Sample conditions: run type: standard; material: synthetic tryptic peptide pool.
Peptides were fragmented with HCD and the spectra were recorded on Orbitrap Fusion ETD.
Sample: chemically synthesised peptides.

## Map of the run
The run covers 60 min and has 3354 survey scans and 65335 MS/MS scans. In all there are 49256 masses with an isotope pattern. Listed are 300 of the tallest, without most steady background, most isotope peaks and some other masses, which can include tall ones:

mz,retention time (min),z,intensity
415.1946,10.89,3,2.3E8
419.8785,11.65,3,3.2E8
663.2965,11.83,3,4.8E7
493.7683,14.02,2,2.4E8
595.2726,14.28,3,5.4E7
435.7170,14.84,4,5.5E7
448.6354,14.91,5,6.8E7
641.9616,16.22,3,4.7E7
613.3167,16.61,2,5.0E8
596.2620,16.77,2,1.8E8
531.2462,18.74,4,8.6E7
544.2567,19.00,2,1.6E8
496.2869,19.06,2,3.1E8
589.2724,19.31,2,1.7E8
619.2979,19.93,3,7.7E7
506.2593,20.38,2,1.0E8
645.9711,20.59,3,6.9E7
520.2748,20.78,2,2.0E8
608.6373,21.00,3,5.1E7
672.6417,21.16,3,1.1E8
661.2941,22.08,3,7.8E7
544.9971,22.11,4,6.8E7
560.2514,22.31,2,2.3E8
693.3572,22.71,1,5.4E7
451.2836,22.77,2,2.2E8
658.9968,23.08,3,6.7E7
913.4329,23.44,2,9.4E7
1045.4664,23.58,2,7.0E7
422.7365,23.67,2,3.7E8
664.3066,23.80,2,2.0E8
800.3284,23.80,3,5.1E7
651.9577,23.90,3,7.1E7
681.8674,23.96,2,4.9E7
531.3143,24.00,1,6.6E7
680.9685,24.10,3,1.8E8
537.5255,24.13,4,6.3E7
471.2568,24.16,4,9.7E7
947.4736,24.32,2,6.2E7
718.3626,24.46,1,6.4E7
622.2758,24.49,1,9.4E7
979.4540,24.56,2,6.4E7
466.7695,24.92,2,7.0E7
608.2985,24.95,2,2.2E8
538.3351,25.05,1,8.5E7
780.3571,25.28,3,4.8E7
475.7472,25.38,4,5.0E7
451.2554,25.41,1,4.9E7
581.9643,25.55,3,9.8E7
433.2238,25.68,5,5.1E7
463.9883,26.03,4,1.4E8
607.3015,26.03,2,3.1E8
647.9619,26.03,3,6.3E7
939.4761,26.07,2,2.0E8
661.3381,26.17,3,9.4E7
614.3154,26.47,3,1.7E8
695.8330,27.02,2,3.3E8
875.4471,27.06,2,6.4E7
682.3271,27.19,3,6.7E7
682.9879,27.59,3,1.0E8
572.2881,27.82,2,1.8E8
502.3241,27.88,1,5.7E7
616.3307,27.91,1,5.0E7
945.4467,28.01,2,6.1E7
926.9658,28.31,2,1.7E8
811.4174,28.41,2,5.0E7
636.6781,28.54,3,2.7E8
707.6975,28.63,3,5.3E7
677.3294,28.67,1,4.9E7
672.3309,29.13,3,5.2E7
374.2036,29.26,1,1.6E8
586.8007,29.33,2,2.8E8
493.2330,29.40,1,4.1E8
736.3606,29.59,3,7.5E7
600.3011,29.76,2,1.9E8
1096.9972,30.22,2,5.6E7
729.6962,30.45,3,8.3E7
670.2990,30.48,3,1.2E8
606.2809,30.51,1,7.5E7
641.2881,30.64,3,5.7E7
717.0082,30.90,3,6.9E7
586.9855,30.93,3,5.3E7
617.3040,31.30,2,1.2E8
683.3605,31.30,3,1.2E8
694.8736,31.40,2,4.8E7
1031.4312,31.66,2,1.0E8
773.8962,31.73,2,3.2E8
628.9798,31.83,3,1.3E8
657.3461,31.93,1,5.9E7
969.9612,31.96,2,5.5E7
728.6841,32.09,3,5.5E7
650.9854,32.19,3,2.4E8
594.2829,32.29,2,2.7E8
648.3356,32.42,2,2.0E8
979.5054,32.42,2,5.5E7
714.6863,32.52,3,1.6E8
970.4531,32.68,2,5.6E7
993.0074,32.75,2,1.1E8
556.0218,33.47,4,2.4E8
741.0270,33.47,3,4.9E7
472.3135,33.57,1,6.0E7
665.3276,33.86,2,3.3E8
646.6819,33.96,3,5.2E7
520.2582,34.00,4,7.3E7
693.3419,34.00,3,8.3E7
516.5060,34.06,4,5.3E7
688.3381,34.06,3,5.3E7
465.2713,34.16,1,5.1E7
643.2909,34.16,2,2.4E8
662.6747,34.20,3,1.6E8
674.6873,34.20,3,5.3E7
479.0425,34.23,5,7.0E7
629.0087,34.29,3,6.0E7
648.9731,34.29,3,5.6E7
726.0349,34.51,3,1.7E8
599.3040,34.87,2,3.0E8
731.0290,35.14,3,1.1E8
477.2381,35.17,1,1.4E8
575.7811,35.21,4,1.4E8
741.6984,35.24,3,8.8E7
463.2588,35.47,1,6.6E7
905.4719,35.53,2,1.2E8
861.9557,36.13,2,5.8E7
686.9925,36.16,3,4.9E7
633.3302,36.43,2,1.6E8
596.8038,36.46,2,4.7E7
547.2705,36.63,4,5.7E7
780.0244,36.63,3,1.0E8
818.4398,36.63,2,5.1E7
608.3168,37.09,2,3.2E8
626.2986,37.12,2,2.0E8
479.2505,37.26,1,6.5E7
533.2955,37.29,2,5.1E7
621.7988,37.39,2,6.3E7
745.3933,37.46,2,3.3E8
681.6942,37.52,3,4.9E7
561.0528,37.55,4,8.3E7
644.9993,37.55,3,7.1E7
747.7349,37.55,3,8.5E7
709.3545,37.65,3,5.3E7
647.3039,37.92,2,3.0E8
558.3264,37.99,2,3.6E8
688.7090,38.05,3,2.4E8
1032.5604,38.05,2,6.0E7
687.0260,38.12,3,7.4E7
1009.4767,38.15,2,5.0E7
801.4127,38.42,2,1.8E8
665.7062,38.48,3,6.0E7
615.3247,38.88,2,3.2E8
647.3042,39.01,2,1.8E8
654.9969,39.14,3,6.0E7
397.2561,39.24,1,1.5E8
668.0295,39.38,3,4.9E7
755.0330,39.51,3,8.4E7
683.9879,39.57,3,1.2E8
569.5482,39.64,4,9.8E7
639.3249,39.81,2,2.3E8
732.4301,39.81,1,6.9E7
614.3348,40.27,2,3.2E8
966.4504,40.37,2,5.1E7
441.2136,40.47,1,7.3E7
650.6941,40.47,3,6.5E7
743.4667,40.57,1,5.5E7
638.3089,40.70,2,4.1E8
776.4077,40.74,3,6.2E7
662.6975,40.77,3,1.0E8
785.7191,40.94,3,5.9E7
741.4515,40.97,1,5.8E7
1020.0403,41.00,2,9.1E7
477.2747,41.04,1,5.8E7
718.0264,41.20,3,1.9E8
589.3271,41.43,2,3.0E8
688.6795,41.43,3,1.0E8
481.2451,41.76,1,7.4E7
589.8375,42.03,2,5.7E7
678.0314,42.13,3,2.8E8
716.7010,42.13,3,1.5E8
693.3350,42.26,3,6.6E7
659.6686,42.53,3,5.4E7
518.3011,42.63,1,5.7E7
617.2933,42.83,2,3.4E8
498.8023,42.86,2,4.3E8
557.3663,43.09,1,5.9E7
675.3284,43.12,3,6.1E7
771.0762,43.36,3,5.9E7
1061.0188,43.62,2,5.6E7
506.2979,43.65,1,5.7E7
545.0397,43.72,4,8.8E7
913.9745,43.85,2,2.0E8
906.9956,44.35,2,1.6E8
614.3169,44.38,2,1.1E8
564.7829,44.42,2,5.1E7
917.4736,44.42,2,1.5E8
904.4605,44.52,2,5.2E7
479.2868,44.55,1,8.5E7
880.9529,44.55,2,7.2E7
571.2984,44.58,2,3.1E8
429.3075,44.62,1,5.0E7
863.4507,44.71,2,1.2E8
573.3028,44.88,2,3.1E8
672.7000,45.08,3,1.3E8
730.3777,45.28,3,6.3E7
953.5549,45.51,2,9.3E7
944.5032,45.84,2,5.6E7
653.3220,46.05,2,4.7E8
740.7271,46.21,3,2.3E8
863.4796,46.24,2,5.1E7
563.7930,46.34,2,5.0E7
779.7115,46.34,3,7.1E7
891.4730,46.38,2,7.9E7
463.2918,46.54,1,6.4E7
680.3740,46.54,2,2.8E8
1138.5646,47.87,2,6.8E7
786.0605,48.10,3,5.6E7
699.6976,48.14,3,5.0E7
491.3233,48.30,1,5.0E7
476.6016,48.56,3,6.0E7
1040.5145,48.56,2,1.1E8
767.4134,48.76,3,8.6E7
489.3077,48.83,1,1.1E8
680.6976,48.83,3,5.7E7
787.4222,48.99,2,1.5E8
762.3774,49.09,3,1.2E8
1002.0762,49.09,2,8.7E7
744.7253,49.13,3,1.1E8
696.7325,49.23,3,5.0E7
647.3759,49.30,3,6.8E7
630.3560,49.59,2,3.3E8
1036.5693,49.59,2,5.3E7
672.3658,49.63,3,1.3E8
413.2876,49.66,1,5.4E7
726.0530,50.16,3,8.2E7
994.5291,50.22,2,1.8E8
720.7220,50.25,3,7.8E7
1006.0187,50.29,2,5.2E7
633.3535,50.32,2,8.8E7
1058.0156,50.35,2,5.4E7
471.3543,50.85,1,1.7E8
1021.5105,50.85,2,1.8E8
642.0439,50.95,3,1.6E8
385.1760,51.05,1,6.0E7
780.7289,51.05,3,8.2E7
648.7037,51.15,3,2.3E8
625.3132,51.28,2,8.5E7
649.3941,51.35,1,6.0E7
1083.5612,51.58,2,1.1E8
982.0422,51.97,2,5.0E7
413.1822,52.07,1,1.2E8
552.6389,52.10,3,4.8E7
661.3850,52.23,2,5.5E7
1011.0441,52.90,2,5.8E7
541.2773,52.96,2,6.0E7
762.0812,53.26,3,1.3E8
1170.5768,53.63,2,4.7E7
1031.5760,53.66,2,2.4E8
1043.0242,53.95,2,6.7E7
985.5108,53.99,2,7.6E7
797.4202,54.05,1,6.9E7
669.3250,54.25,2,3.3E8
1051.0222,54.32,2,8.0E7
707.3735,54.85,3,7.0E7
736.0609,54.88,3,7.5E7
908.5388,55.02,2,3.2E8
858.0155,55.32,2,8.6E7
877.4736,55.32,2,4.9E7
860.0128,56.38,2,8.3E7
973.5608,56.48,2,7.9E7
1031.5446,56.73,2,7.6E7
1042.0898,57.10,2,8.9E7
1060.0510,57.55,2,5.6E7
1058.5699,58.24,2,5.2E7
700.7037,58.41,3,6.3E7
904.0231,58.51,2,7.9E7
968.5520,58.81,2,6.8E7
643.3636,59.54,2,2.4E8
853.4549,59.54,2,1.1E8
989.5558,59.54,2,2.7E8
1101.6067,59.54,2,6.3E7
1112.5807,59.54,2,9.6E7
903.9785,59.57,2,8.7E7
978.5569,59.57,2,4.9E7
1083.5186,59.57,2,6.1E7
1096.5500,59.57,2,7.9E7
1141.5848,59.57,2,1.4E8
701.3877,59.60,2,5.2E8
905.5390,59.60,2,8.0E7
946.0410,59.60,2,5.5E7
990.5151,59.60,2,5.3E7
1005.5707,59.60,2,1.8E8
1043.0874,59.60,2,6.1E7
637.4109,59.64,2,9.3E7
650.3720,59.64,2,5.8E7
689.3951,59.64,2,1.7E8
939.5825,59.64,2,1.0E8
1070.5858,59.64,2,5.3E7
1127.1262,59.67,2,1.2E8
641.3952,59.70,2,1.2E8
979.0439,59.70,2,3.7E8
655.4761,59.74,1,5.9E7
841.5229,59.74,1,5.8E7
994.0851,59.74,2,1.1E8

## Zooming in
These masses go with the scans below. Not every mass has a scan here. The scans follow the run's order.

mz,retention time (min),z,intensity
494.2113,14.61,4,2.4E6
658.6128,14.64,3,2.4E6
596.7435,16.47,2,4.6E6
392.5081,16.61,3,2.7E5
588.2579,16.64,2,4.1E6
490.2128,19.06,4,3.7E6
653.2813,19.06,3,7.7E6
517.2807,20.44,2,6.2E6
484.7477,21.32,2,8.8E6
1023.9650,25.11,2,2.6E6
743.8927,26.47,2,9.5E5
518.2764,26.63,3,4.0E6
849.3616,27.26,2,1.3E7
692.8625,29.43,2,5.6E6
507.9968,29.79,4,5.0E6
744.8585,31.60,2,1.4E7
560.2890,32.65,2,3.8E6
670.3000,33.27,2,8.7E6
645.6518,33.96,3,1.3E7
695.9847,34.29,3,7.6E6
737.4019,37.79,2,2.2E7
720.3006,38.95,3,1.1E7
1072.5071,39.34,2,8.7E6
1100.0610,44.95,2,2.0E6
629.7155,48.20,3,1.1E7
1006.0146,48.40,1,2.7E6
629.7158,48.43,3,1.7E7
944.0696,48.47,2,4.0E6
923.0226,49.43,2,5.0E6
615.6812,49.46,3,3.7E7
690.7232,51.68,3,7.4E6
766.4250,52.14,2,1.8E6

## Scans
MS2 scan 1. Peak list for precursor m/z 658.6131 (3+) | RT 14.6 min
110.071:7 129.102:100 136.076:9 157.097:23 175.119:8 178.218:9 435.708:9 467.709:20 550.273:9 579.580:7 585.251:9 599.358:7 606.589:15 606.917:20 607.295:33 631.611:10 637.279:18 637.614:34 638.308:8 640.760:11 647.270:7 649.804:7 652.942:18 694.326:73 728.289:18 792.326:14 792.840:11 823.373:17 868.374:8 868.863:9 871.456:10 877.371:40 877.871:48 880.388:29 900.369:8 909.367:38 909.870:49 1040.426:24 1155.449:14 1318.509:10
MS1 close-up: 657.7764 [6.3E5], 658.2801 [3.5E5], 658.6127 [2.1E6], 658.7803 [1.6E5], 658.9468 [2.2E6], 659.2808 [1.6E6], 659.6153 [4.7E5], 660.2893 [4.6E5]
Sequence: GVSM[+15.9949]KHYDC[+57.0215]GESGNNFR (very high, 99%)
Peak labels:
a(2) 129.102
y(6) 694.326
y(15)++ iso1 909.870
y(15)-CH4SO++ iso1 877.871
y(15)-CH4SO++ 877.371
y(15)++ 909.367
prec-CH4SO+++ iso1 637.614
y(5) 607.295
y(8) 880.388
y(9) 1040.426
b(2) 157.097
y(15)+++ iso1 606.917
b(8)++ 467.709
prec-CH4SO+++ 637.279
prec-NH3+++ 652.942
y(12)++ 728.289
y(7) 823.373
y(15)+++ 606.589
y(10) 1155.449
y(13)++ 792.326
y(13)++ iso1 792.840
b(11)++ 640.760
y(11) 1318.509
imm. Y 136.076
y(4) 550.273
y(1) 175.119
b(16)++ 900.369
b(6)-H2O 638.308
imm. H 110.071

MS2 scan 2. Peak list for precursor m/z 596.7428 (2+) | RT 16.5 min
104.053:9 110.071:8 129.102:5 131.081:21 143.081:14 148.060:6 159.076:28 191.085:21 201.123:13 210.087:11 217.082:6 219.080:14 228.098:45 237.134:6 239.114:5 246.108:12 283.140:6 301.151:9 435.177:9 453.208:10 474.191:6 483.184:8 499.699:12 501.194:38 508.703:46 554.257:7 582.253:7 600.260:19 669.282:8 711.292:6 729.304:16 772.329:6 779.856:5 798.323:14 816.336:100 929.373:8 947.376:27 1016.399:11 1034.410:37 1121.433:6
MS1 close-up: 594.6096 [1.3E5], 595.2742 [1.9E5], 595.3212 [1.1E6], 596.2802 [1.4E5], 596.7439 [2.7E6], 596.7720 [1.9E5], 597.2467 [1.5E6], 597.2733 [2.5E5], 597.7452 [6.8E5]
Sequence: ASSMSEVHTDE (very high, 99%)
Peak labels:
y(7) 816.336
y(9)-H2O++ 508.703
b(3)-H2O 228.098
y(4) 501.194
y(9) 1034.410
b(2) 159.076
y(8) 947.376
a(2) 131.081
int. SM-CO 191.085
y(5) 600.260
y(6) 729.304
int. SM 219.080
y(7)-H2O 798.323
b(3) 246.108
y(9)-H2O 1016.399
int. SEVH 453.208
imm. M 104.053
y(4)-H2O 483.184
y(8)-H2O 929.373
imm. H 110.071
y(5)-H2O 582.253
y(8)++ 474.191
int. SE 217.082
int. VH 237.134
y(10) 1121.433
y(1) 148.060
y(6)-H2O 711.292
int. HT 239.114

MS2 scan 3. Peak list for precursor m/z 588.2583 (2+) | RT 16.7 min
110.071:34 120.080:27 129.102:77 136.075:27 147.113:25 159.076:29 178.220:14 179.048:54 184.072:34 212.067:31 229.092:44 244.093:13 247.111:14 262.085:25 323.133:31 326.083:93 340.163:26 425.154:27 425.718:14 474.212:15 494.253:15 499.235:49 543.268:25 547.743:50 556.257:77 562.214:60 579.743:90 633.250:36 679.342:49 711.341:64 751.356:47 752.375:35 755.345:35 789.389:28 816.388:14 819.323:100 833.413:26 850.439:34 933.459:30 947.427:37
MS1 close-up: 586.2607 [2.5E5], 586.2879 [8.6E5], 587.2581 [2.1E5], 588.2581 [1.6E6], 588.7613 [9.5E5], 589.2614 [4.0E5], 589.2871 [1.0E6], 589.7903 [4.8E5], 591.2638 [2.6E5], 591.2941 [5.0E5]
Sequence: NNKWAHVM[+15.9949]C[+57.0215] (very high, 99%)
Peak labels:
y(6) 819.323
y(2) 326.083
prec-NH3++ 579.743
prec-CH4SO++ 556.257
y(4) 562.214
y(1) 179.048
b(8)++ 499.235
b(6) 751.356
b(2) 229.092
y(7) 947.427
y(5) 633.250
imm. H 110.071
b(7) 850.439
b(2)-NH3 212.067
b(8)-CH4SO 933.459
y(3) 425.154
b(3)-NH3 340.163
b(7)-NH3 833.413
y(2)-CH4SO 262.085
b(4) 543.268
y(7)++ 474.212
int. WAHV 494.253
int. VM[+15.9949] 247.111
b(7)++ 425.718

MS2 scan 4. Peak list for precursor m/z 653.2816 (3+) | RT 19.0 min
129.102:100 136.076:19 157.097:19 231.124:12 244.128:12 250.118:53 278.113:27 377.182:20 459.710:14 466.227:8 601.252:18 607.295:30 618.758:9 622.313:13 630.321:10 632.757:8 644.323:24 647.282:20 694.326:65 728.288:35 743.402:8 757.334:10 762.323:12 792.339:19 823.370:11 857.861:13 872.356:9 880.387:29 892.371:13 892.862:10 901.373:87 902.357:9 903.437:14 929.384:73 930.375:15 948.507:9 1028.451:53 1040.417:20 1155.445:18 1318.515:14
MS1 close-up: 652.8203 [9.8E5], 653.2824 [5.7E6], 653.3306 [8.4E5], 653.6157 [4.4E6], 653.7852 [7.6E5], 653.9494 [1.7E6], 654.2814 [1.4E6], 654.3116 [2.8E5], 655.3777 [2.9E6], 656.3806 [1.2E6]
Relative to scan 1, the neutral mass is about 15.99 Da lighter. Recurring here: scan 1's y(6), y(7), y(8), y(9), y(10), y(11), y(12)++ and y(13)++. Moved by the same mass, divided by the ion's charge: that scan's b(8)++ to 459.710, b(11)++ to 632.757, b(16)++ to 892.371, y(15)++ to 901.373, y(15)+++ to 601.252.
Sequence: GVSMKHYDC[+57.0215]GESGNNFR (very high, 99%)
Peak labels:
a(2) 129.102
y(15)++ 901.373
y(6) 694.326
y(12)++ 728.288
y(5) 607.295
y(8) 880.387
y(9) 1040.417
prec-H2O+++ 647.282
b(2) 157.097
imm. Y 136.076
y(13)++ 792.339
y(10) 1155.445
y(15)+++ 601.252
b(8)++ 459.710
y(11) 1318.515
b(6)-H2O 622.313
y(14)++ 857.861
b(16)++ 892.371
b(3) 244.128
y(7) 823.370
y(15)-NH3++ 892.862
b(11)++ 632.757

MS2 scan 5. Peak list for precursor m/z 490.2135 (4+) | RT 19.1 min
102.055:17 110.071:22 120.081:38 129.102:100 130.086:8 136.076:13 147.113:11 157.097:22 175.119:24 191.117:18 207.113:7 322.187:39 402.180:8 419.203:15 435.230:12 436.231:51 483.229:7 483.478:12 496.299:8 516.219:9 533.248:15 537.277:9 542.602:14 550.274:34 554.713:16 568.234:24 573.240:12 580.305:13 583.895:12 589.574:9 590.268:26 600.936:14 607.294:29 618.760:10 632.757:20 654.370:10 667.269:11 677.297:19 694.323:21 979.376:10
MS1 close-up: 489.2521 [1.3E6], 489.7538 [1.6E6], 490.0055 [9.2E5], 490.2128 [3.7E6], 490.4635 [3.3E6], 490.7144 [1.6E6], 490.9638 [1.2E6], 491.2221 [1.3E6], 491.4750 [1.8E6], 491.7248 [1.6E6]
The same neutral mass as scan 4, in a different charge state and at about the same time. The peaks in common include that scan's b(2), b(11)++, y(5) and y(6).
Sequence: GVSMKHYDC[+57.0215]GESGNNFR (very high, 99%)
Peak labels:
a(2) 129.102
y(3) 436.231
y(2) 322.187
imm. F 120.081
y(4) 550.274
y(5) 607.294
y(5)-NH3 590.268
b(10)++ 568.234
y(1) 175.119
imm. H 110.071
b(2) 157.097
y(6) 694.323
b(11)++ 632.757
y(6)-NH3 677.297
imm. E 102.055
y(4)-NH3 533.248
y(3)-NH3 419.203
imm. Y 136.076
b(12)-H2O++ 667.269

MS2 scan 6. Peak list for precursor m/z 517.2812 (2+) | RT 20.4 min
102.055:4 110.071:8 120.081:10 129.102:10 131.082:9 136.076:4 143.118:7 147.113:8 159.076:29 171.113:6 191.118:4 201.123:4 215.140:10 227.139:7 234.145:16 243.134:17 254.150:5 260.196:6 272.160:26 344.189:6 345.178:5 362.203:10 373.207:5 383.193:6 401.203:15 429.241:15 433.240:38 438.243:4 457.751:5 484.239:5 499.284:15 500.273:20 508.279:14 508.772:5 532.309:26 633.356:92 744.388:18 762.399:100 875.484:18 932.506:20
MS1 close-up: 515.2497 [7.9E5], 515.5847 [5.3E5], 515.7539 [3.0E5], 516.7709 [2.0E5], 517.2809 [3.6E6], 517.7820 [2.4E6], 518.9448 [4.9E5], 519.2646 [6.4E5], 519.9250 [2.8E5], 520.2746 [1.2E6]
Sequence: TGLETVAQSK (very high, 99%)
Peak labels:
y(7) 762.399
y(6) 633.356
y(4) 433.240
b(2) 159.076
y(5) 532.309
b(3) 272.160
y(9) 932.506
y(7)-H2O 744.388
y(8) 875.484
int. LE 243.134
y(2) 234.145
y(8)-H2O++ 429.241
b(4) 401.203
prec-H2O++ 508.279
y(1)-H2O 129.102
int. LE-CO 215.140
y(3) 362.203
a(2) 131.082
y(1) 147.113
int. GL-CO 143.118
y(3)-H2O 344.189
b(4)-H2O 383.193
int. GL 171.113
b(5)-H2O 484.239
prec-H2O++ iso1 508.772
b(3)-H2O 254.150
y(9)-H2O++ 457.751
y(3)-NH3 345.178
a(4) 373.207
y(8)++ 438.243
imm. E 102.055
int. TV 201.123

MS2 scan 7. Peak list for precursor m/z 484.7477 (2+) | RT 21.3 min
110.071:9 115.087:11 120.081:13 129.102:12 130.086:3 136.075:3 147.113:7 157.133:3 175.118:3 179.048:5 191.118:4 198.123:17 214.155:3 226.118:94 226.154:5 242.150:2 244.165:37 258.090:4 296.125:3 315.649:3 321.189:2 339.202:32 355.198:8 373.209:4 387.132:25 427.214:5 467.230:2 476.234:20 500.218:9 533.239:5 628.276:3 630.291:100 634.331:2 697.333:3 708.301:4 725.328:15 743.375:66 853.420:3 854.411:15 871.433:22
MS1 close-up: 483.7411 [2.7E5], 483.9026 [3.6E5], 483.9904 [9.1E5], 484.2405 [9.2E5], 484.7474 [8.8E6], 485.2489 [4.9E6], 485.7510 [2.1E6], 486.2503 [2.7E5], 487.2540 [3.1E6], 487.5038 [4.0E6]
Sequence: PQLPC[+57.0215]EPK (very high, 99%)
Peak labels:
y(5) 630.291
b(2) 226.118
y(6) 743.375
y(2) 244.165
b(3) 339.202
int. PC[+57.0215]E 387.132
y(7) 871.433
prec-NH3++ 476.234
a(2) 198.123
y(7)-NH3 854.411
b(6) 725.328
y(1)-H2O 129.102
int. LPC[+57.0215]E 500.218
y(3)-H2O 355.198
y(1) 147.113
y(4) 533.239
y(7)-H2O++ 427.214
y(2)-H2O 226.154
y(3) 373.209
b(6)-NH3 708.301
int. PC[+57.0215] 258.090
a(6) 697.333
y(5)++ 315.649
y(1)-NH3 130.086
y(7)-H2O 853.420
int. QL-CO 214.155
int. QL 242.150
b(3)-H2O 321.189

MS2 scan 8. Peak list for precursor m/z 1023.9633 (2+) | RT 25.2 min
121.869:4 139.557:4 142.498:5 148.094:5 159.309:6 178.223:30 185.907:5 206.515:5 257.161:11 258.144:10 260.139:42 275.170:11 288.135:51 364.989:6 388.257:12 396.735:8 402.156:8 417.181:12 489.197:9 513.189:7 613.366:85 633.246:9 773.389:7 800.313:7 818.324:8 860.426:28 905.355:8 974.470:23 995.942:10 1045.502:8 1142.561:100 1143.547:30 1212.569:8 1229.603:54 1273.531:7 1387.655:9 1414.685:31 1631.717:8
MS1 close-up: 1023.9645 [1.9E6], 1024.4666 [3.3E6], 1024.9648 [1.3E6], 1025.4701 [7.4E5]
Sequence: TWEDTGQSPANSC[+57.0215]PQIQK (very high, 99%)
Peak labels:
y(10) 1142.561
y(5) 613.366
y(11) 1229.603
b(2) 288.135
a(2) 260.139
y(13) 1414.685
y(10) iso1 1143.547
y(7) 860.426
y(8) 974.470
b(3) 417.181
y(3) 388.257
y(2)-H2O 257.161
y(2) 275.170
y(2)-NH3 258.144
b(5) 633.246
b(7) 818.324
y(11)-NH3 1212.569
int. DTGQ 402.156
y(9) 1045.502
b(8) 905.355
b(7)-H2O 800.313
y(6) 773.389

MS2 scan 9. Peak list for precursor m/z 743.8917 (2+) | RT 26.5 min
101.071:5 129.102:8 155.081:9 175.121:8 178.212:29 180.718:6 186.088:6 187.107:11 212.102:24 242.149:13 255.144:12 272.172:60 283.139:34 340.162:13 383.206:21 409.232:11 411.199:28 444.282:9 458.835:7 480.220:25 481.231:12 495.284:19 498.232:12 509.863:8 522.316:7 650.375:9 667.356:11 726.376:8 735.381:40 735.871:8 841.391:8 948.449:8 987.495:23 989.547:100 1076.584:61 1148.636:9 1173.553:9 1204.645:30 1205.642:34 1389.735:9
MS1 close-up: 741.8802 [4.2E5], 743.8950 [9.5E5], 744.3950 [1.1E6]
Sequence: PGGAGASPELQLHPR (very high, 99%)
Peak labels:
y(8) 989.547
y(9) 1076.584
y(2) 272.172
prec-NH3++ 735.381
y(11) iso1 1205.642
b(4) 283.139
y(11) 1204.645
b(6) 411.199
b(7)-H2O 480.220
b(3) 212.102
a(6) 383.206
y(8)++ 495.284
b(5) 340.162
int. LQ 242.149
y(2)-NH3 255.144
b(7)-H2O iso1 481.231
b(7) 498.232
y(3) 409.232
b(2) 155.081
y(5) 650.375
y(14) 1389.735
prec-NH3++ iso1 735.871
b(11)-NH3 948.449
y(1) 175.121
y(4) 522.316
int. GGA 186.088
imm. Q 101.071

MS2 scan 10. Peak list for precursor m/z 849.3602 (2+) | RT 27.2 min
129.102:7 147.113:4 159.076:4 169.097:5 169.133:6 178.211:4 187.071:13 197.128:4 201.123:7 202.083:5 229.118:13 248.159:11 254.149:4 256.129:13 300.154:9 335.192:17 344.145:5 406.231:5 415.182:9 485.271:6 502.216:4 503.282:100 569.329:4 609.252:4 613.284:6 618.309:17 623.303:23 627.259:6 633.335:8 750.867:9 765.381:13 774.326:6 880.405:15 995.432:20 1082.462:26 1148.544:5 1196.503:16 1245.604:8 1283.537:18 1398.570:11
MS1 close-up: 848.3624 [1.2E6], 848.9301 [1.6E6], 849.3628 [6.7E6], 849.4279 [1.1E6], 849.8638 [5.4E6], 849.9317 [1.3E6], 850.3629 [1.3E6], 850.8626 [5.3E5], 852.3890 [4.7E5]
Sequence: ADLDSNSDDFDPASTK (very high, 99%)
Peak labels:
y(5) 503.282
y(10) 1082.462
y(9) 995.432
y(12) 1283.537
y(3) 335.192
y(6) 618.309
y(11) 1196.503
y(8) 880.405
y(7) 765.381
int. DL 229.118
int. PAS 256.129
b(2) 187.071
y(13) 1398.570
y(2) 248.159
b(3) 300.154
b(4) 415.182
y(1)-H2O 129.102
int. DL-CO 201.123
y(5)-H2O 485.271
int. DLD 344.145
int. SN 202.083
int. PA 169.097
y(4) 406.231
y(1) 147.113
a(2) 159.076
b(5) 502.216

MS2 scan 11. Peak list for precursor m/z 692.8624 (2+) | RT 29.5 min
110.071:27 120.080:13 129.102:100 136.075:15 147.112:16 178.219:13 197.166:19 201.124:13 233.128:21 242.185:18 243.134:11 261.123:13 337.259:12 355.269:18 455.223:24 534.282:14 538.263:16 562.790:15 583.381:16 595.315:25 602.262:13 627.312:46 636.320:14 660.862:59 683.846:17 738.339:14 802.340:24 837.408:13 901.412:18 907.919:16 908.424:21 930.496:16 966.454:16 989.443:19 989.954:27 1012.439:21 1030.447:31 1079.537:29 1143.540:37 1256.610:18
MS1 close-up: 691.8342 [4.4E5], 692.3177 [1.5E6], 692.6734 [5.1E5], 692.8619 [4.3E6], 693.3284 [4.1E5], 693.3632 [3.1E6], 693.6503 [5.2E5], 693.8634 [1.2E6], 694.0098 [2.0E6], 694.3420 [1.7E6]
Sequence: KLIEVAEM[+15.9949]HGEL (very high, 99%)
Peak labels:
prec-CH4SO++ 660.862
b(11)++ 627.312
y(10) 1143.540
y(9) 1030.447
y(10)-CH4SO 1079.537
imm. H 110.071
y(4) 455.223
y(7) 802.340
y(9)-H2O 1012.439
b(2) 242.185
y(8) 901.412
y(11) 1256.610
b(3) 355.269
prec-H2O++ 683.846
b(8) 930.496
b(5) 583.381
y(5)-CH4SO 538.263
y(9)-CH4SO 966.454
b(10)++ 562.790
b(9)++ 534.282
y(7)-CH4SO 738.339
y(8)-CH4SO 837.408
y(5) 602.262
b(3)-H2O 337.259
y(2)-H2O 243.134

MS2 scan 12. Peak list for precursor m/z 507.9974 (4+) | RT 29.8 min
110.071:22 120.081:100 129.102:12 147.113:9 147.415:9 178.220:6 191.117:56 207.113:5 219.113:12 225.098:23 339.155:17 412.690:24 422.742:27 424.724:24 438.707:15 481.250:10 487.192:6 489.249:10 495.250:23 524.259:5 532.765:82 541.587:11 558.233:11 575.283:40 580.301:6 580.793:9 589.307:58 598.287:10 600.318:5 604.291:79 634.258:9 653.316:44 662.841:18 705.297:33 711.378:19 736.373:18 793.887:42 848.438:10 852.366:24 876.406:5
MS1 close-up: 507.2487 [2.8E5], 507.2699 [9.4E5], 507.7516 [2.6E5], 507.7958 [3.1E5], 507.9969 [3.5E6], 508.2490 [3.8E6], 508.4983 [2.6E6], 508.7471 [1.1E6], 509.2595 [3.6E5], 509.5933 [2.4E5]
Sequence: AFSHDFFLSEHQRTHIG (very high, 99%)
Peak labels:
imm. F 120.081
y(9)++ 532.765
y(15)+++ 604.291
y(10)++ 589.307
a(2) 191.117
y(16)+++ 653.316
y(13)++ 793.887
y(14)+++ 575.283
b(6) 705.297
y(7)++ 424.724
b(7) 852.366
int. SH 225.098
imm. H 110.071
y(11)++ 662.841
y(12)++ 736.373
b(2) 219.113
b(5) 558.233
y(8)++ 489.249
y(10)-NH3++ 580.793
int. FSHD 487.192
y(10)-H2O++ 580.301

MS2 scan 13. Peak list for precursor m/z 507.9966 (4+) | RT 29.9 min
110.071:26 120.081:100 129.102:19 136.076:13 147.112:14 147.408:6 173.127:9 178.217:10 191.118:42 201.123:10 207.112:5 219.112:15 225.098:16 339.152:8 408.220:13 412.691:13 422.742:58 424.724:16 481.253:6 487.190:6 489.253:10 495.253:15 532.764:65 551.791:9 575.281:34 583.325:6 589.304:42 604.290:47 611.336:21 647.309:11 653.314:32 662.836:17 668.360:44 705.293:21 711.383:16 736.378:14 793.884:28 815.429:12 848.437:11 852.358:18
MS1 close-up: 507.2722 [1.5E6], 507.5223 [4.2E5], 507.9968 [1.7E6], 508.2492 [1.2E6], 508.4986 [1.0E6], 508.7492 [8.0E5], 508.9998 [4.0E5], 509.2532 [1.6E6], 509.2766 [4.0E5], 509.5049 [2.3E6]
The same precursor as scan 12 and at about the same time. Shared peaks include scan 12's y(9)++, y(10)++, y(11)++, y(12)++, y(13)++, y(14)+++, y(15)+++ and y(16)+++.
Sequence: AFSHDFFLSEHQRTHIG (very high, 99%)
Peak labels:
imm. F 120.081
y(9)++ 532.764
y(15)+++ 604.290
a(2) 191.118
y(10)++ 589.304
y(14)+++ 575.281
y(16)+++ 653.314
y(13)++ 793.884
imm. H 110.071
b(6) 705.293
b(7) 852.358
y(11)++ 662.836
y(7)++ 424.724
y(6) 711.383
int. SH 225.098
b(2) 219.112
int. FFLS 495.253
y(12)++ 736.378
int. FFL 408.220
y(7) 848.437
y(8)++ 489.253
int. LS 201.123
int. LS-CO 173.127
y(5) 583.325
int. FSHD 487.190

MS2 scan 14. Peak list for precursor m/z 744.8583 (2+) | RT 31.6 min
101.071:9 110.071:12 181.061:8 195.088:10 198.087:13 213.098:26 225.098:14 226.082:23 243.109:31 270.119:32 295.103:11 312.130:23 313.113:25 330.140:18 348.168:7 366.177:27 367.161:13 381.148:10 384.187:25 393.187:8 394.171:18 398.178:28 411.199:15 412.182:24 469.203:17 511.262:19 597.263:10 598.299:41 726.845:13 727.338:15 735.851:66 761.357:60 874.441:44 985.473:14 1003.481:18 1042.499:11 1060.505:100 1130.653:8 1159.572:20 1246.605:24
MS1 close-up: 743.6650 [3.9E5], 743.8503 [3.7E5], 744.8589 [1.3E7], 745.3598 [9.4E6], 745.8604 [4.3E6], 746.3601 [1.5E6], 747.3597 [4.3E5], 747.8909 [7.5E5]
Sequence: QNSVGEIYSLQGHG (very high, 99%)
Peak labels:
y(10) 1060.505
prec-H2O++ 735.851
y(7) 761.357
y(8) 874.441
y(6) 598.299
y(3) 270.119
b(2) 243.109
y(4) 398.178
y(2) 213.098
b(3)-NH3 313.113
y(12) 1246.605
b(4)-NH3 412.182
b(3)-H2O 312.130
b(2)-NH3 226.082
y(11) 1159.572
y(5) 511.262
b(3) 330.140
y(9) 1003.481
b(5)-NH3 469.203
b(4)-H2O 411.199
b(2)-H2O 225.098
y(9)-H2O 985.473
imm. H 110.071
y(10)-H2O 1042.499
y(2)-H2O 195.088
y(4)-NH3 381.148
b(6)-H2O 597.263
a(1) 101.071

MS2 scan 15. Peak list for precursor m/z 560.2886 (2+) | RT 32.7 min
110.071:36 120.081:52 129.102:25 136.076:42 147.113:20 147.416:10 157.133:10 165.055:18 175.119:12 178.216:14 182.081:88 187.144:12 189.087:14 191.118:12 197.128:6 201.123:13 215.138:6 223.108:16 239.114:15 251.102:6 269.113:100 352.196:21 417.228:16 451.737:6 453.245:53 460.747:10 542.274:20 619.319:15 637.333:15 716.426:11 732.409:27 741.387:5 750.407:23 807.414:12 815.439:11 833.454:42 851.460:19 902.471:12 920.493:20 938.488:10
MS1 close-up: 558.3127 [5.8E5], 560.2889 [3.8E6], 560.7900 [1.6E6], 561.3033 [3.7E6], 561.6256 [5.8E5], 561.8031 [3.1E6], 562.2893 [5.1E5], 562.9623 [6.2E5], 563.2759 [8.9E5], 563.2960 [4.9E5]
Sequence: TIHTPSLTSY (very high, 99%)
Peak labels:
y(2) 269.113
y(1) 182.081
b(4) 453.245
imm. Y 136.076
b(8)-H2O 833.454
imm. H 110.071
b(7)-H2O 732.409
b(7) 750.407
b(3) 352.196
b(9)-H2O 920.493
b(8) 851.460
b(8)-H2O++ 417.228
b(6) 637.333
b(6)-H2O 619.319
int. HT 239.114
int. TS 189.087
int. SL 201.123
a(2) 187.144
b(9)-H2O++ 460.747
b(9) 938.488
b(2)-H2O 197.128
b(2) 215.138
y(2)-H2O 251.102

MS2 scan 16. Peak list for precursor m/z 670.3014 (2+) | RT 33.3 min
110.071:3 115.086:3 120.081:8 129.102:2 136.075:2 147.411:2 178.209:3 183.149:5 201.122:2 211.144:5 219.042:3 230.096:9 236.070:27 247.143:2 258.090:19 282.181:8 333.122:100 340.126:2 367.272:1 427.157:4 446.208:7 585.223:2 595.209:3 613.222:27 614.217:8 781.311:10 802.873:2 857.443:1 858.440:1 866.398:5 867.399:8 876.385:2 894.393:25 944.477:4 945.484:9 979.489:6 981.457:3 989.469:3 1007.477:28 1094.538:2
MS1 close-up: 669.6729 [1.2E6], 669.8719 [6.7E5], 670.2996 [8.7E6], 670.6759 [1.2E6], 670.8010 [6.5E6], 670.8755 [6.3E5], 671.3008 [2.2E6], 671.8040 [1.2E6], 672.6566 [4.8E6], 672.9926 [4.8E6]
Sequence: DSHSGEPALLPC[+57.0215]G (very high, 99%)
Peak labels:
y(3) 333.122
b(10) 1007.477
y(2) 236.070
b(6) 613.222
b(9) 894.393
int. PC[+57.0215] 258.090
b(8) 781.311
int. PC[+57.0215]-CO 230.096
b(6) iso1 614.217
int. PAL 282.181
y(4) 446.208
a(10) 979.489
int. LP 211.144
a(9) 866.398
int. LP-CO 183.149
b(4) 427.157
b(10)-H2O 989.469
imm. H 110.071
b(6)-H2O 595.209
a(6) 585.223
b(3) 340.126
b(9)-H2O 876.385

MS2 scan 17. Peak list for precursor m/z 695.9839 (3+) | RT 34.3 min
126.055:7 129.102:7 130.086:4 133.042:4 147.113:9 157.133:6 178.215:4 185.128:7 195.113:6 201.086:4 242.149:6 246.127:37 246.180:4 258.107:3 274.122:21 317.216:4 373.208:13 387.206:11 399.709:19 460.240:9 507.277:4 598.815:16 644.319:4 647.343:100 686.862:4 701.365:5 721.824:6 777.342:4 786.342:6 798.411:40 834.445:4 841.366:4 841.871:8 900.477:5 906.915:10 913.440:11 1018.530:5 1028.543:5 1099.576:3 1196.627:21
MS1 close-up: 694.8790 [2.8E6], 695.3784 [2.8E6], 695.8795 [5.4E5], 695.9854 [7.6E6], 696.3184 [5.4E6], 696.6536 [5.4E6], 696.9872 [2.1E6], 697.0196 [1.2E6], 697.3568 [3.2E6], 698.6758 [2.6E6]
Sequence: C[+57.0215]LLQEAEDDVDPGHSSSVK (very high, 99%)
Peak labels:
y(8) 798.411
a(2) 246.127
b(2) 274.122
y(8)++ 399.709
y(9) 913.440
b(3) 387.206
y(17)++ 906.915
y(1) 147.113
y(16)-NH3++ 841.871
y(1)-H2O 129.102
y(15)++ 786.342
int. LQ 242.149
y(14)++ 721.824
y(7) 701.365
y(15)-H2O++ 777.342
y(2) 246.180
y(1)-NH3 130.086
a(1) 133.042
y(5) 507.277
y(16)-H2O++ 841.366
int. EA 201.086
int. QE 258.107

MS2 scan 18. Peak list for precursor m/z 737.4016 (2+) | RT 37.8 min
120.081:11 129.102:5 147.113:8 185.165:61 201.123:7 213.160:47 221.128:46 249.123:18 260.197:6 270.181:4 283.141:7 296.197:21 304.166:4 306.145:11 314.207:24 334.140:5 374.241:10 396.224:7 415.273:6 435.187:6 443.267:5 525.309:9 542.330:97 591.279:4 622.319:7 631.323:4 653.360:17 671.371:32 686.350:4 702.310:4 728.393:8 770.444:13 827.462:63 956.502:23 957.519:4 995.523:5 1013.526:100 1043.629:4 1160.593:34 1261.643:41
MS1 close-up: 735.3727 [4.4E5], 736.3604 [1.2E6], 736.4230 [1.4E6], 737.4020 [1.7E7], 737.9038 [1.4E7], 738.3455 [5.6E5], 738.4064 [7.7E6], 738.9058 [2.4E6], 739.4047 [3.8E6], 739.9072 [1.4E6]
Sequence: LVTFGEGVEPANLK (very high, 99%)
Peak labels:
y(10) 1013.526
y(5) 542.330
y(8) 827.462
a(2) 185.165
b(2) 213.160
int. TF-CO 221.128
y(12) 1261.643
y(11) 1160.593
y(6) 671.371
b(3) 314.207
y(9) 956.502
b(3)-H2O 296.197
int. TF 249.123
y(6)-H2O 653.360
y(7) 770.444
imm. F 120.081
int. TFG 306.145
y(3) 374.241
prec-H2O++ 728.393
y(1) 147.113
y(12)-H2O++ 622.319
int. VT 201.123
int. PAN 283.141
int. PANL 396.224
y(2) 260.197
int. TFGE 435.187
y(1)-H2O 129.102
int. FGE 334.140
y(10)-H2O 995.523
b(4)-H2O 443.267
y(12)++ 631.323
b(7)-H2O 686.350
y(9) iso1 957.519

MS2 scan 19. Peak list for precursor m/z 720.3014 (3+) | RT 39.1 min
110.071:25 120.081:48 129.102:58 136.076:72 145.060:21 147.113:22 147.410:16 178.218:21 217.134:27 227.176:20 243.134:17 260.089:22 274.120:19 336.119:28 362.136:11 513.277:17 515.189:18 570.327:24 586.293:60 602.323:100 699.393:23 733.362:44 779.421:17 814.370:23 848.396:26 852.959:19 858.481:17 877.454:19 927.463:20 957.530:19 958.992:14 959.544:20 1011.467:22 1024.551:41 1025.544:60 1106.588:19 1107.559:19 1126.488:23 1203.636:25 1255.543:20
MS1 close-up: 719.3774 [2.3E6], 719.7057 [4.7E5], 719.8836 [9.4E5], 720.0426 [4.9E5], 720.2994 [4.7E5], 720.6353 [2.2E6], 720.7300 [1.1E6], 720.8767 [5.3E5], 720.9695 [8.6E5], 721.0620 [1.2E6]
Sequence: SGDSWEELEDYDFGASHSK (very high, 99%)
Peak labels:
imm. Y 136.076
y(6) 586.293
y(1)-H2O 129.102
imm. F 120.081
y(7) 733.362
y(8) 848.396
imm. H 110.071
y(10) 1126.488
y(1) 147.113
y(9) 1011.467
b(3) 260.089
b(2) 145.060
y(11) 1255.543
b(5)-H2O 515.189

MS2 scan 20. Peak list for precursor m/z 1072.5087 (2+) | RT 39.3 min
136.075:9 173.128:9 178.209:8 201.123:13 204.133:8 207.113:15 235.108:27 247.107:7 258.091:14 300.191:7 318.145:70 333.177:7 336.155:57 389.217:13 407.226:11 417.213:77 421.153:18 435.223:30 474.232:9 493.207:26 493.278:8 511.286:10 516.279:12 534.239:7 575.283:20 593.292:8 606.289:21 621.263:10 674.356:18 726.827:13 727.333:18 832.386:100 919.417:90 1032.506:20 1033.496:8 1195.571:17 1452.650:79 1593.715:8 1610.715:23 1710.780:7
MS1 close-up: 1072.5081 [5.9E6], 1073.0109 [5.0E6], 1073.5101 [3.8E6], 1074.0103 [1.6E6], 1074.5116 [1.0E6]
Sequence: AYTVVGTPC[+57.0215]YISPELC[+57.0215]EGK (very high, 99%)
Peak labels:
y(7) 832.386
y(8) 919.417
y(12) 1452.650
b(4)-H2O 417.213
b(3)-H2O 318.145
b(3) 336.155
b(4) 435.223
b(2) 235.108
y(4) 493.207
y(14) 1610.715
y(5) 606.289
y(9) 1032.506
int. PC[+57.0215]Y 421.153
y(12)++ iso1 727.333
b(7)-H2O 674.356
y(10) 1195.571
a(2) 207.113
int. PC[+57.0215] 258.091
y(12)++ 726.827
int. TV 201.123
b(5)-H2O 516.279
a(4) 407.226
int. PC[+57.0215]YIS 621.263
imm. Y 136.075
int. TV-CO 173.128
y(2) 204.133
y(9) iso1 1033.496
int. TVV 300.191
int. PC[+57.0215]YI 534.239
y(3) 333.177

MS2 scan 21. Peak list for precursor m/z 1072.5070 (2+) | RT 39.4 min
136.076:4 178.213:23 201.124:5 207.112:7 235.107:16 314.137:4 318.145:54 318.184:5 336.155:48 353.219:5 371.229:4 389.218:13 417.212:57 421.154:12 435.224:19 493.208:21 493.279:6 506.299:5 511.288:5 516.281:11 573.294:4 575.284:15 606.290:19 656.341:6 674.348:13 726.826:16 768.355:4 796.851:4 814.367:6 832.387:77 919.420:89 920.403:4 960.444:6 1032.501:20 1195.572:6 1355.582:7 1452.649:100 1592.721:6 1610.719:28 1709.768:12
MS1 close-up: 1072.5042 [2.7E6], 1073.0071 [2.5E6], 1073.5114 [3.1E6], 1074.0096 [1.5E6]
Same precursor as scan 20 and at about the same time. Shared peaks include scan 20's y(5), y(7), y(8), y(9), y(10), y(12), y(12)++ and y(14).
Sequence: AYTVVGTPC[+57.0215]YISPELC[+57.0215]EGK (very high, 99%)
Peak labels:
y(12) 1452.649
y(8) 919.420
y(7) 832.387
b(4)-H2O 417.212
b(3)-H2O 318.145
b(3) 336.155
y(14) 1610.719
y(4) 493.208
y(9) 1032.501
b(4) 435.224
y(5) 606.290
y(12)++ 726.826
b(2) 235.107
b(7)-H2O 674.348
int. PC[+57.0215]Y 421.154
b(5)-H2O 516.281
a(2) 207.112
y(14)-H2O 1592.721
y(10) 1195.572
int. TV 201.124
imm. Y 136.076
int. SPE 314.137
y(14)-H2O++ 796.851

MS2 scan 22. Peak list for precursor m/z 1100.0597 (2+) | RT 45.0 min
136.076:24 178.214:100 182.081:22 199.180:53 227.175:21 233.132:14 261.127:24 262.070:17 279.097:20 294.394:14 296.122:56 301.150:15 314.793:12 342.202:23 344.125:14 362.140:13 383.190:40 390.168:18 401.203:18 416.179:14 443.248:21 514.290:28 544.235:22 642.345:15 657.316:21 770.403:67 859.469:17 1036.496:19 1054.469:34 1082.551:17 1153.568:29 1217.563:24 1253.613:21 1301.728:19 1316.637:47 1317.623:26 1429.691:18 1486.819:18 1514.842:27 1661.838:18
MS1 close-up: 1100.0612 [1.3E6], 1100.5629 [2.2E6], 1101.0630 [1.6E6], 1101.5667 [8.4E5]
Sequence: LLDTAQQIVYRNVM[+15.9949]LENY (very high, 99%)
Peak labels:
b(7) 770.403
y(2) 296.122
a(2) 199.180
y(10) 1316.637
y(8) 1054.469
y(9)-CH4SO 1153.568
b(5) 514.290
b(13) 1514.842
y(10) iso1 1317.623
y(9) 1217.563
int. M[+15.9949]L 261.127
imm. Y 136.076
b(3) 342.202
y(1) 182.081
b(2) 227.175
b(4) 443.248
y(2)-NH3 279.097
b(11) 1301.728
y(8)-H2O 1036.496
a(13) 1486.819
int. M[+15.9949]LE 390.168
b(14) 1661.838
int. LDTA 401.203
y(11) 1429.691
int. TAQ 301.150
b(6) 642.345
int. M[+15.9949]L-CO 233.132
int. DTAQ 416.179

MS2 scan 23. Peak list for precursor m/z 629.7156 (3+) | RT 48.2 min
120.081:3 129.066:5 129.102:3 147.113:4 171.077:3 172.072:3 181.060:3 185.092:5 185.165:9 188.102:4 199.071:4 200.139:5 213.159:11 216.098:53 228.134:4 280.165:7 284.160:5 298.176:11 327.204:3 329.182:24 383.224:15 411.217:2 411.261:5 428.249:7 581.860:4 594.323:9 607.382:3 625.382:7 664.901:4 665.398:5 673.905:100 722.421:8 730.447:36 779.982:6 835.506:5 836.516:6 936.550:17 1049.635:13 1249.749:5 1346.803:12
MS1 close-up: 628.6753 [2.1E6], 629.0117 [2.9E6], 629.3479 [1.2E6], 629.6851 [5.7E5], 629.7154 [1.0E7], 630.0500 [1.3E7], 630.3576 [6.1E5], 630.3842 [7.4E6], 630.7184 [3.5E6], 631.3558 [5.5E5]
Sequence: LVTINPSIITLKYGNLK (high, 90%) or LVTNIPSIITLKYGNLK (very low, 5%)
Peak labels (top candidate):
y(12)++ 673.905
int. TIN 329.182
y(8) 936.550
y(9) 1049.635
y(12) 1346.803
b(2) 213.159
int. PSI 298.176
a(2) 185.165
y(5) 594.323
y(6) 722.421
y(11)++ 625.382
int. VTIN 428.249
int. PSI-H2O 280.165
y(11) 1249.749
int. PS 185.092
int. PSII 411.261
int. IN-CO 200.139
y(12)-NH3++ 665.398
y(7) 835.506
y(12)-H2O++ 664.901
y(10)++ 581.860
int. IN 228.134
y(1) 147.113
y(1)-H2O 129.102
int. GN 172.072

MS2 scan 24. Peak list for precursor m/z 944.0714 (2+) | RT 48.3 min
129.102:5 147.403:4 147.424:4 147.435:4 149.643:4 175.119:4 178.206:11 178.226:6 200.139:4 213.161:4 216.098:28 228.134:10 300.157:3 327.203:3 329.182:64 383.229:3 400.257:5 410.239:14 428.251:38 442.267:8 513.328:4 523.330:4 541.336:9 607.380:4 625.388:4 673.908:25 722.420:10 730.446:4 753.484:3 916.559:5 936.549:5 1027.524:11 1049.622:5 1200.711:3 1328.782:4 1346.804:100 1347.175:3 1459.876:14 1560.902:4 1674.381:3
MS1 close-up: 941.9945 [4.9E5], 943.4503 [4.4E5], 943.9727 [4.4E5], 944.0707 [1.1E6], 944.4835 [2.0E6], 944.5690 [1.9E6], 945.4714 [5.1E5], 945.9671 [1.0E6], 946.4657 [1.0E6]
Sequence: LVTNIPSIITLKYGNLK (moderate, 75%) or anything else (very low, 25%)
Peak labels:
y(12) 1346.804
int. TNI 329.182
b(4) 428.251
int. TN 216.098
y(12)++ 673.908
b(4)-H2O 410.239
y(13) 1459.876
int. NI 228.134
y(6) 722.420
b(5) 541.336
y(8) 936.549
y(9) 1049.622
y(1)-H2O 129.102
a(4) 400.257
b(2) 213.161
y(13)++ 730.446
y(11)++ 625.388
b(5)-H2O 523.330
y(12)-H2O 1328.782
int. NI-CO 200.139

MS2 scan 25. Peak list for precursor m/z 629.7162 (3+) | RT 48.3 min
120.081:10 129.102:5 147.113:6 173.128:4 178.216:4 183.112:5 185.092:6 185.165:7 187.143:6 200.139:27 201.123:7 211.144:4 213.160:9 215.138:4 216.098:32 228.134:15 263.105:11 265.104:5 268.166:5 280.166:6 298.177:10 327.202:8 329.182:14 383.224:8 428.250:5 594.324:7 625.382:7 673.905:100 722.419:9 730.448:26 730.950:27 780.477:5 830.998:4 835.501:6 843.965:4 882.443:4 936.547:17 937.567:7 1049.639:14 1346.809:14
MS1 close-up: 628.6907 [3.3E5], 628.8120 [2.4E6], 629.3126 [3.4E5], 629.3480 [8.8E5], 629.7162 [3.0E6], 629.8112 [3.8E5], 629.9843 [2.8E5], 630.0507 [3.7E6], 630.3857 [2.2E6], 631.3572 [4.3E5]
Same precursor as scan 23 and at about the same time. Recurring here: scan 23's y(5), y(6), y(7), y(8), y(9), y(11)++, y(12) and y(12)++.
Sequence: LVTINPSIITLKYGNLK (very high, 98%)
Peak labels:
y(12)++ 673.905
int. IN-CO 200.139
y(8) 936.547
int. IN 228.134
y(12) 1346.809
int. TIN 329.182
y(9) 1049.639
int. PSI 298.177
b(2) 213.160
y(6) 722.419
a(2) 185.165
int. VT 201.123
y(5) 594.324
y(11)++ 625.382
int. TI-CO 187.143
int. PS 185.092
y(1) 147.113
y(7) 835.501
int. PSI-H2O 280.166
int. VT-H2O 183.112
y(1)-H2O 129.102
int. VTIN 428.250
int. TI 215.138
int. VT-CO 173.128

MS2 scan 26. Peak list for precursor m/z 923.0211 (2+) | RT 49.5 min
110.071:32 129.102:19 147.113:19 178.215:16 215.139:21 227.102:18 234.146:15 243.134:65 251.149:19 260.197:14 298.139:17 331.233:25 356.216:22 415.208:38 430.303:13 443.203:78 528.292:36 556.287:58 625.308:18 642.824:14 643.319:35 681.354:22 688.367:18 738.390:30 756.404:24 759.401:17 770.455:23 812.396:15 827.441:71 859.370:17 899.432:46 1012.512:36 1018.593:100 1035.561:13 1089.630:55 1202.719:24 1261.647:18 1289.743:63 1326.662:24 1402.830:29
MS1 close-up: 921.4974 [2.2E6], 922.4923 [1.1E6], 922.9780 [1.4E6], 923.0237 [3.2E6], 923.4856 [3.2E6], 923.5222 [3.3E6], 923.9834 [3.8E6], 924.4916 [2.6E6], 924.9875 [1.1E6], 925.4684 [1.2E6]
Sequence: SFAHLSLAPSFGSLVALK (very high, 99%)
Peak labels:
y(10) 1018.593
b(4) 443.203
b(8) 827.441
y(13) 1289.743
b(5) 556.287
y(11) 1089.630
a(4) 415.208
a(5) 528.292
b(6) 643.319
imm. H 110.071
b(7)-H2O 738.390
y(14) 1402.830
y(3) 331.233
b(7) 756.404
y(12) 1202.719
y(15)++ 770.455
y(1) 147.113
int. HL 251.149
y(1)-H2O 129.102
b(6)-H2O 625.308
y(2) 260.197
b(13)-H2O++ 642.824
y(4) 430.303

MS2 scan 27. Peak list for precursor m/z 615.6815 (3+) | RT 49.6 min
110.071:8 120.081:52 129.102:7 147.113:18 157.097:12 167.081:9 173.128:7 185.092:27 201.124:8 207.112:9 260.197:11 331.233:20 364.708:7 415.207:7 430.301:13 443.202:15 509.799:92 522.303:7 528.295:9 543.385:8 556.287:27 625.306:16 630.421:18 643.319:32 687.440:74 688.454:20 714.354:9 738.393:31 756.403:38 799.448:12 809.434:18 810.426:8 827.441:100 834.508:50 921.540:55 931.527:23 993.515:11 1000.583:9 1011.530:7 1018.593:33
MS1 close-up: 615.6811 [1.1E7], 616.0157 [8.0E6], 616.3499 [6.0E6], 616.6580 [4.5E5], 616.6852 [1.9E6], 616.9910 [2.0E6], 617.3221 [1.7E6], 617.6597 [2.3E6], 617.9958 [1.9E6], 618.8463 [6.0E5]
Same neutral mass as scan 26, at another charge and at about the same time. Shared peaks include that scan's b(6), b(7), b(8), y(1), y(2), y(3), y(4) and y(10).
Sequence: SFAHLSLAPSFGSLVALK (very high, 99%)
Peak labels:
b(8) 827.441
y(10)++ 509.799
y(7) 687.440
y(9) 921.540
imm. F 120.081
y(8) 834.508
b(7) 756.403
y(10) 1018.593
b(6) 643.319
b(7)-H2O 738.393
int. PS 185.092
b(5) 556.287
y(7) iso1 688.454
y(3) 331.233
y(1) 147.113
b(8)-H2O 809.434
y(6) 630.421
b(6)-H2O 625.306
b(4) 443.202
y(4) 430.301
int. PS-CO 157.097
a(8) 799.448
y(2) 260.197
b(10)-H2O 993.515
a(5) 528.295
int. PS-H2O 167.081
y(10)-H2O 1000.583
a(2) 207.112
imm. H 110.071
y(5) 543.385
b(8)-H2O iso1 810.426
int. LS 201.124
a(4) 415.207
y(1)-H2O 129.102
int. LS-CO 173.128
b(10) 1011.530

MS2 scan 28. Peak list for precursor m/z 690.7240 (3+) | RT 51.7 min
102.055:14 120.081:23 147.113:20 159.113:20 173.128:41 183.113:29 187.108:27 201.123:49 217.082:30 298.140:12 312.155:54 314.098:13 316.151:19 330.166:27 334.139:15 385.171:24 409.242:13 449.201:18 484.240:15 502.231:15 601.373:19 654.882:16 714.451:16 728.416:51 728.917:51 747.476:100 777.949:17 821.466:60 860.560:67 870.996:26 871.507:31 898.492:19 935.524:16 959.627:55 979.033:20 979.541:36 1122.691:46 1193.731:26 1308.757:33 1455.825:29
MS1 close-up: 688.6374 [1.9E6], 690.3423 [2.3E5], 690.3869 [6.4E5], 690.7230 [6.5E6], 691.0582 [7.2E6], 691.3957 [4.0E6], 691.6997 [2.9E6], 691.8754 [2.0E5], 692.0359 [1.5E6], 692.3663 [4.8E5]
Sequence: ISEVSVFDAYVLPKLYVK (very high, 99%)
Peak labels:
y(6) 747.476
y(7) 860.560
y(14)++ 821.466
y(8) 959.627
b(3)-H2O 312.155
y(12)++ iso1 728.917
y(12)++ 728.416
b(2) 201.123
y(9) 1122.691
a(2) 173.128
y(17)++ iso1 979.541
y(11) 1308.757
y(15)++ iso1 871.507
int. SE 217.082
y(12) 1455.825
b(2)-H2O 183.113
int. VS 187.108
b(3) 330.166
y(10) 1193.731
y(15)++ 870.996
imm. F 120.081
y(17)++ 979.033
y(1) 147.113
int. VS-CO 159.113
int. SEV 316.151
int. PKLYV 601.373
int. SVFD 449.201
y(13)++ 777.949
y(11)++ 654.882
y(16)++ 935.524
int. FDA 334.139
imm. E 102.055
y(3) 409.242
int. SEV-H2O 298.140

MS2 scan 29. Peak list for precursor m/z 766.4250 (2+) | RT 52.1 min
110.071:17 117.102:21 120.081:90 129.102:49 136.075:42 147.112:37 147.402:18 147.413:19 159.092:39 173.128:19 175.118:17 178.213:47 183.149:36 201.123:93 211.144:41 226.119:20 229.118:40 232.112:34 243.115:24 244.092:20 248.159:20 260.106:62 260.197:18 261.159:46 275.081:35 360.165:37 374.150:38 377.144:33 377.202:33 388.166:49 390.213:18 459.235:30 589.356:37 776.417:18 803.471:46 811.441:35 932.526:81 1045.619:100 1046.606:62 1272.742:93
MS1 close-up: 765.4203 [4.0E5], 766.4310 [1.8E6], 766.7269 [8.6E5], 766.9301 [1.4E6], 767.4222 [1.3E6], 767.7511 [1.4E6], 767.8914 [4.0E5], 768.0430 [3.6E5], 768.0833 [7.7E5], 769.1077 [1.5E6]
Sequence: VC[+57.0215]GGILETILVETK (very high, 99%)
Peak labels:
y(9) 1045.619
y(12) 1272.742
int. VE-CO 201.123
y(8) 932.526
b(2) 260.106
y(9) iso1 1046.606
int. C[+57.0215]GGI 388.166
y(1)-H2O 129.102
int. VE 229.118
b(4) 374.150
y(5) 589.356
y(1) 147.112
int. C[+57.0215]GG 275.081
a(2) 232.112
y(3) 377.202
y(2) 248.159

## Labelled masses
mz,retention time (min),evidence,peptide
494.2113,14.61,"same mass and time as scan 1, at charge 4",GVSM[+15.9949]KHYDC[+57.0215]GESGNNFR
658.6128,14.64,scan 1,GVSM[+15.9949]KHYDC[+57.0215]GESGNNFR
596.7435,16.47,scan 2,ASSMSEVHTDE
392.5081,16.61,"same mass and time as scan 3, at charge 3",NNKWAHVM[+15.9949]C[+57.0215]
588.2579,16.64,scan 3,NNKWAHVM[+15.9949]C[+57.0215]
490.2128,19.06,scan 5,GVSMKHYDC[+57.0215]GESGNNFR
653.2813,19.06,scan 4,GVSMKHYDC[+57.0215]GESGNNFR
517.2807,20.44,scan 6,TGLETVAQSK
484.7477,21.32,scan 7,PQLPC[+57.0215]EPK
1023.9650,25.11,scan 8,TWEDTGQSPANSC[+57.0215]PQIQK
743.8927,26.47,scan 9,PGGAGASPELQLHPR
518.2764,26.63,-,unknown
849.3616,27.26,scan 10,ADLDSNSDDFDPASTK
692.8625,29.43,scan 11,KLIEVAEM[+15.9949]HGEL
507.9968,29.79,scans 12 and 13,AFSHDFFLSEHQRTHIG
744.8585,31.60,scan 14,QNSVGEIYSLQGHG
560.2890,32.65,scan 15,TIHTPSLTSY
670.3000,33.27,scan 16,DSHSGEPALLPC[+57.0215]G
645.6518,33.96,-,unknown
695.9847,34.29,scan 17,C[+57.0215]LLQEAEDDVDPGHSSSVK
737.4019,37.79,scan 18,LVTFGEGVEPANLK
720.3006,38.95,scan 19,SGDSWEELEDYDFGASHSK
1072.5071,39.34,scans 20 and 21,AYTVVGTPC[+57.0215]YISPELC[+57.0215]EGK
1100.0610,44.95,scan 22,LLDTAQQIVYRNVM[+15.9949]LENY
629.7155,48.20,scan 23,LVTINPSIITLKYGNLK
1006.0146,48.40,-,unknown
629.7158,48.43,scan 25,LVTINPSIITLKYGNLK
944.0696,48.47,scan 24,LVTNIPSIITLKYGNLK (uncertain)
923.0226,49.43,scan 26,SFAHLSLAPSFGSLVALK
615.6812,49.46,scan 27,SFAHLSLAPSFGSLVALK
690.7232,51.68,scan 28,ISEVSVFDAYVLPKLYVK
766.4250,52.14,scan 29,VC[+57.0215]GGILETILVETK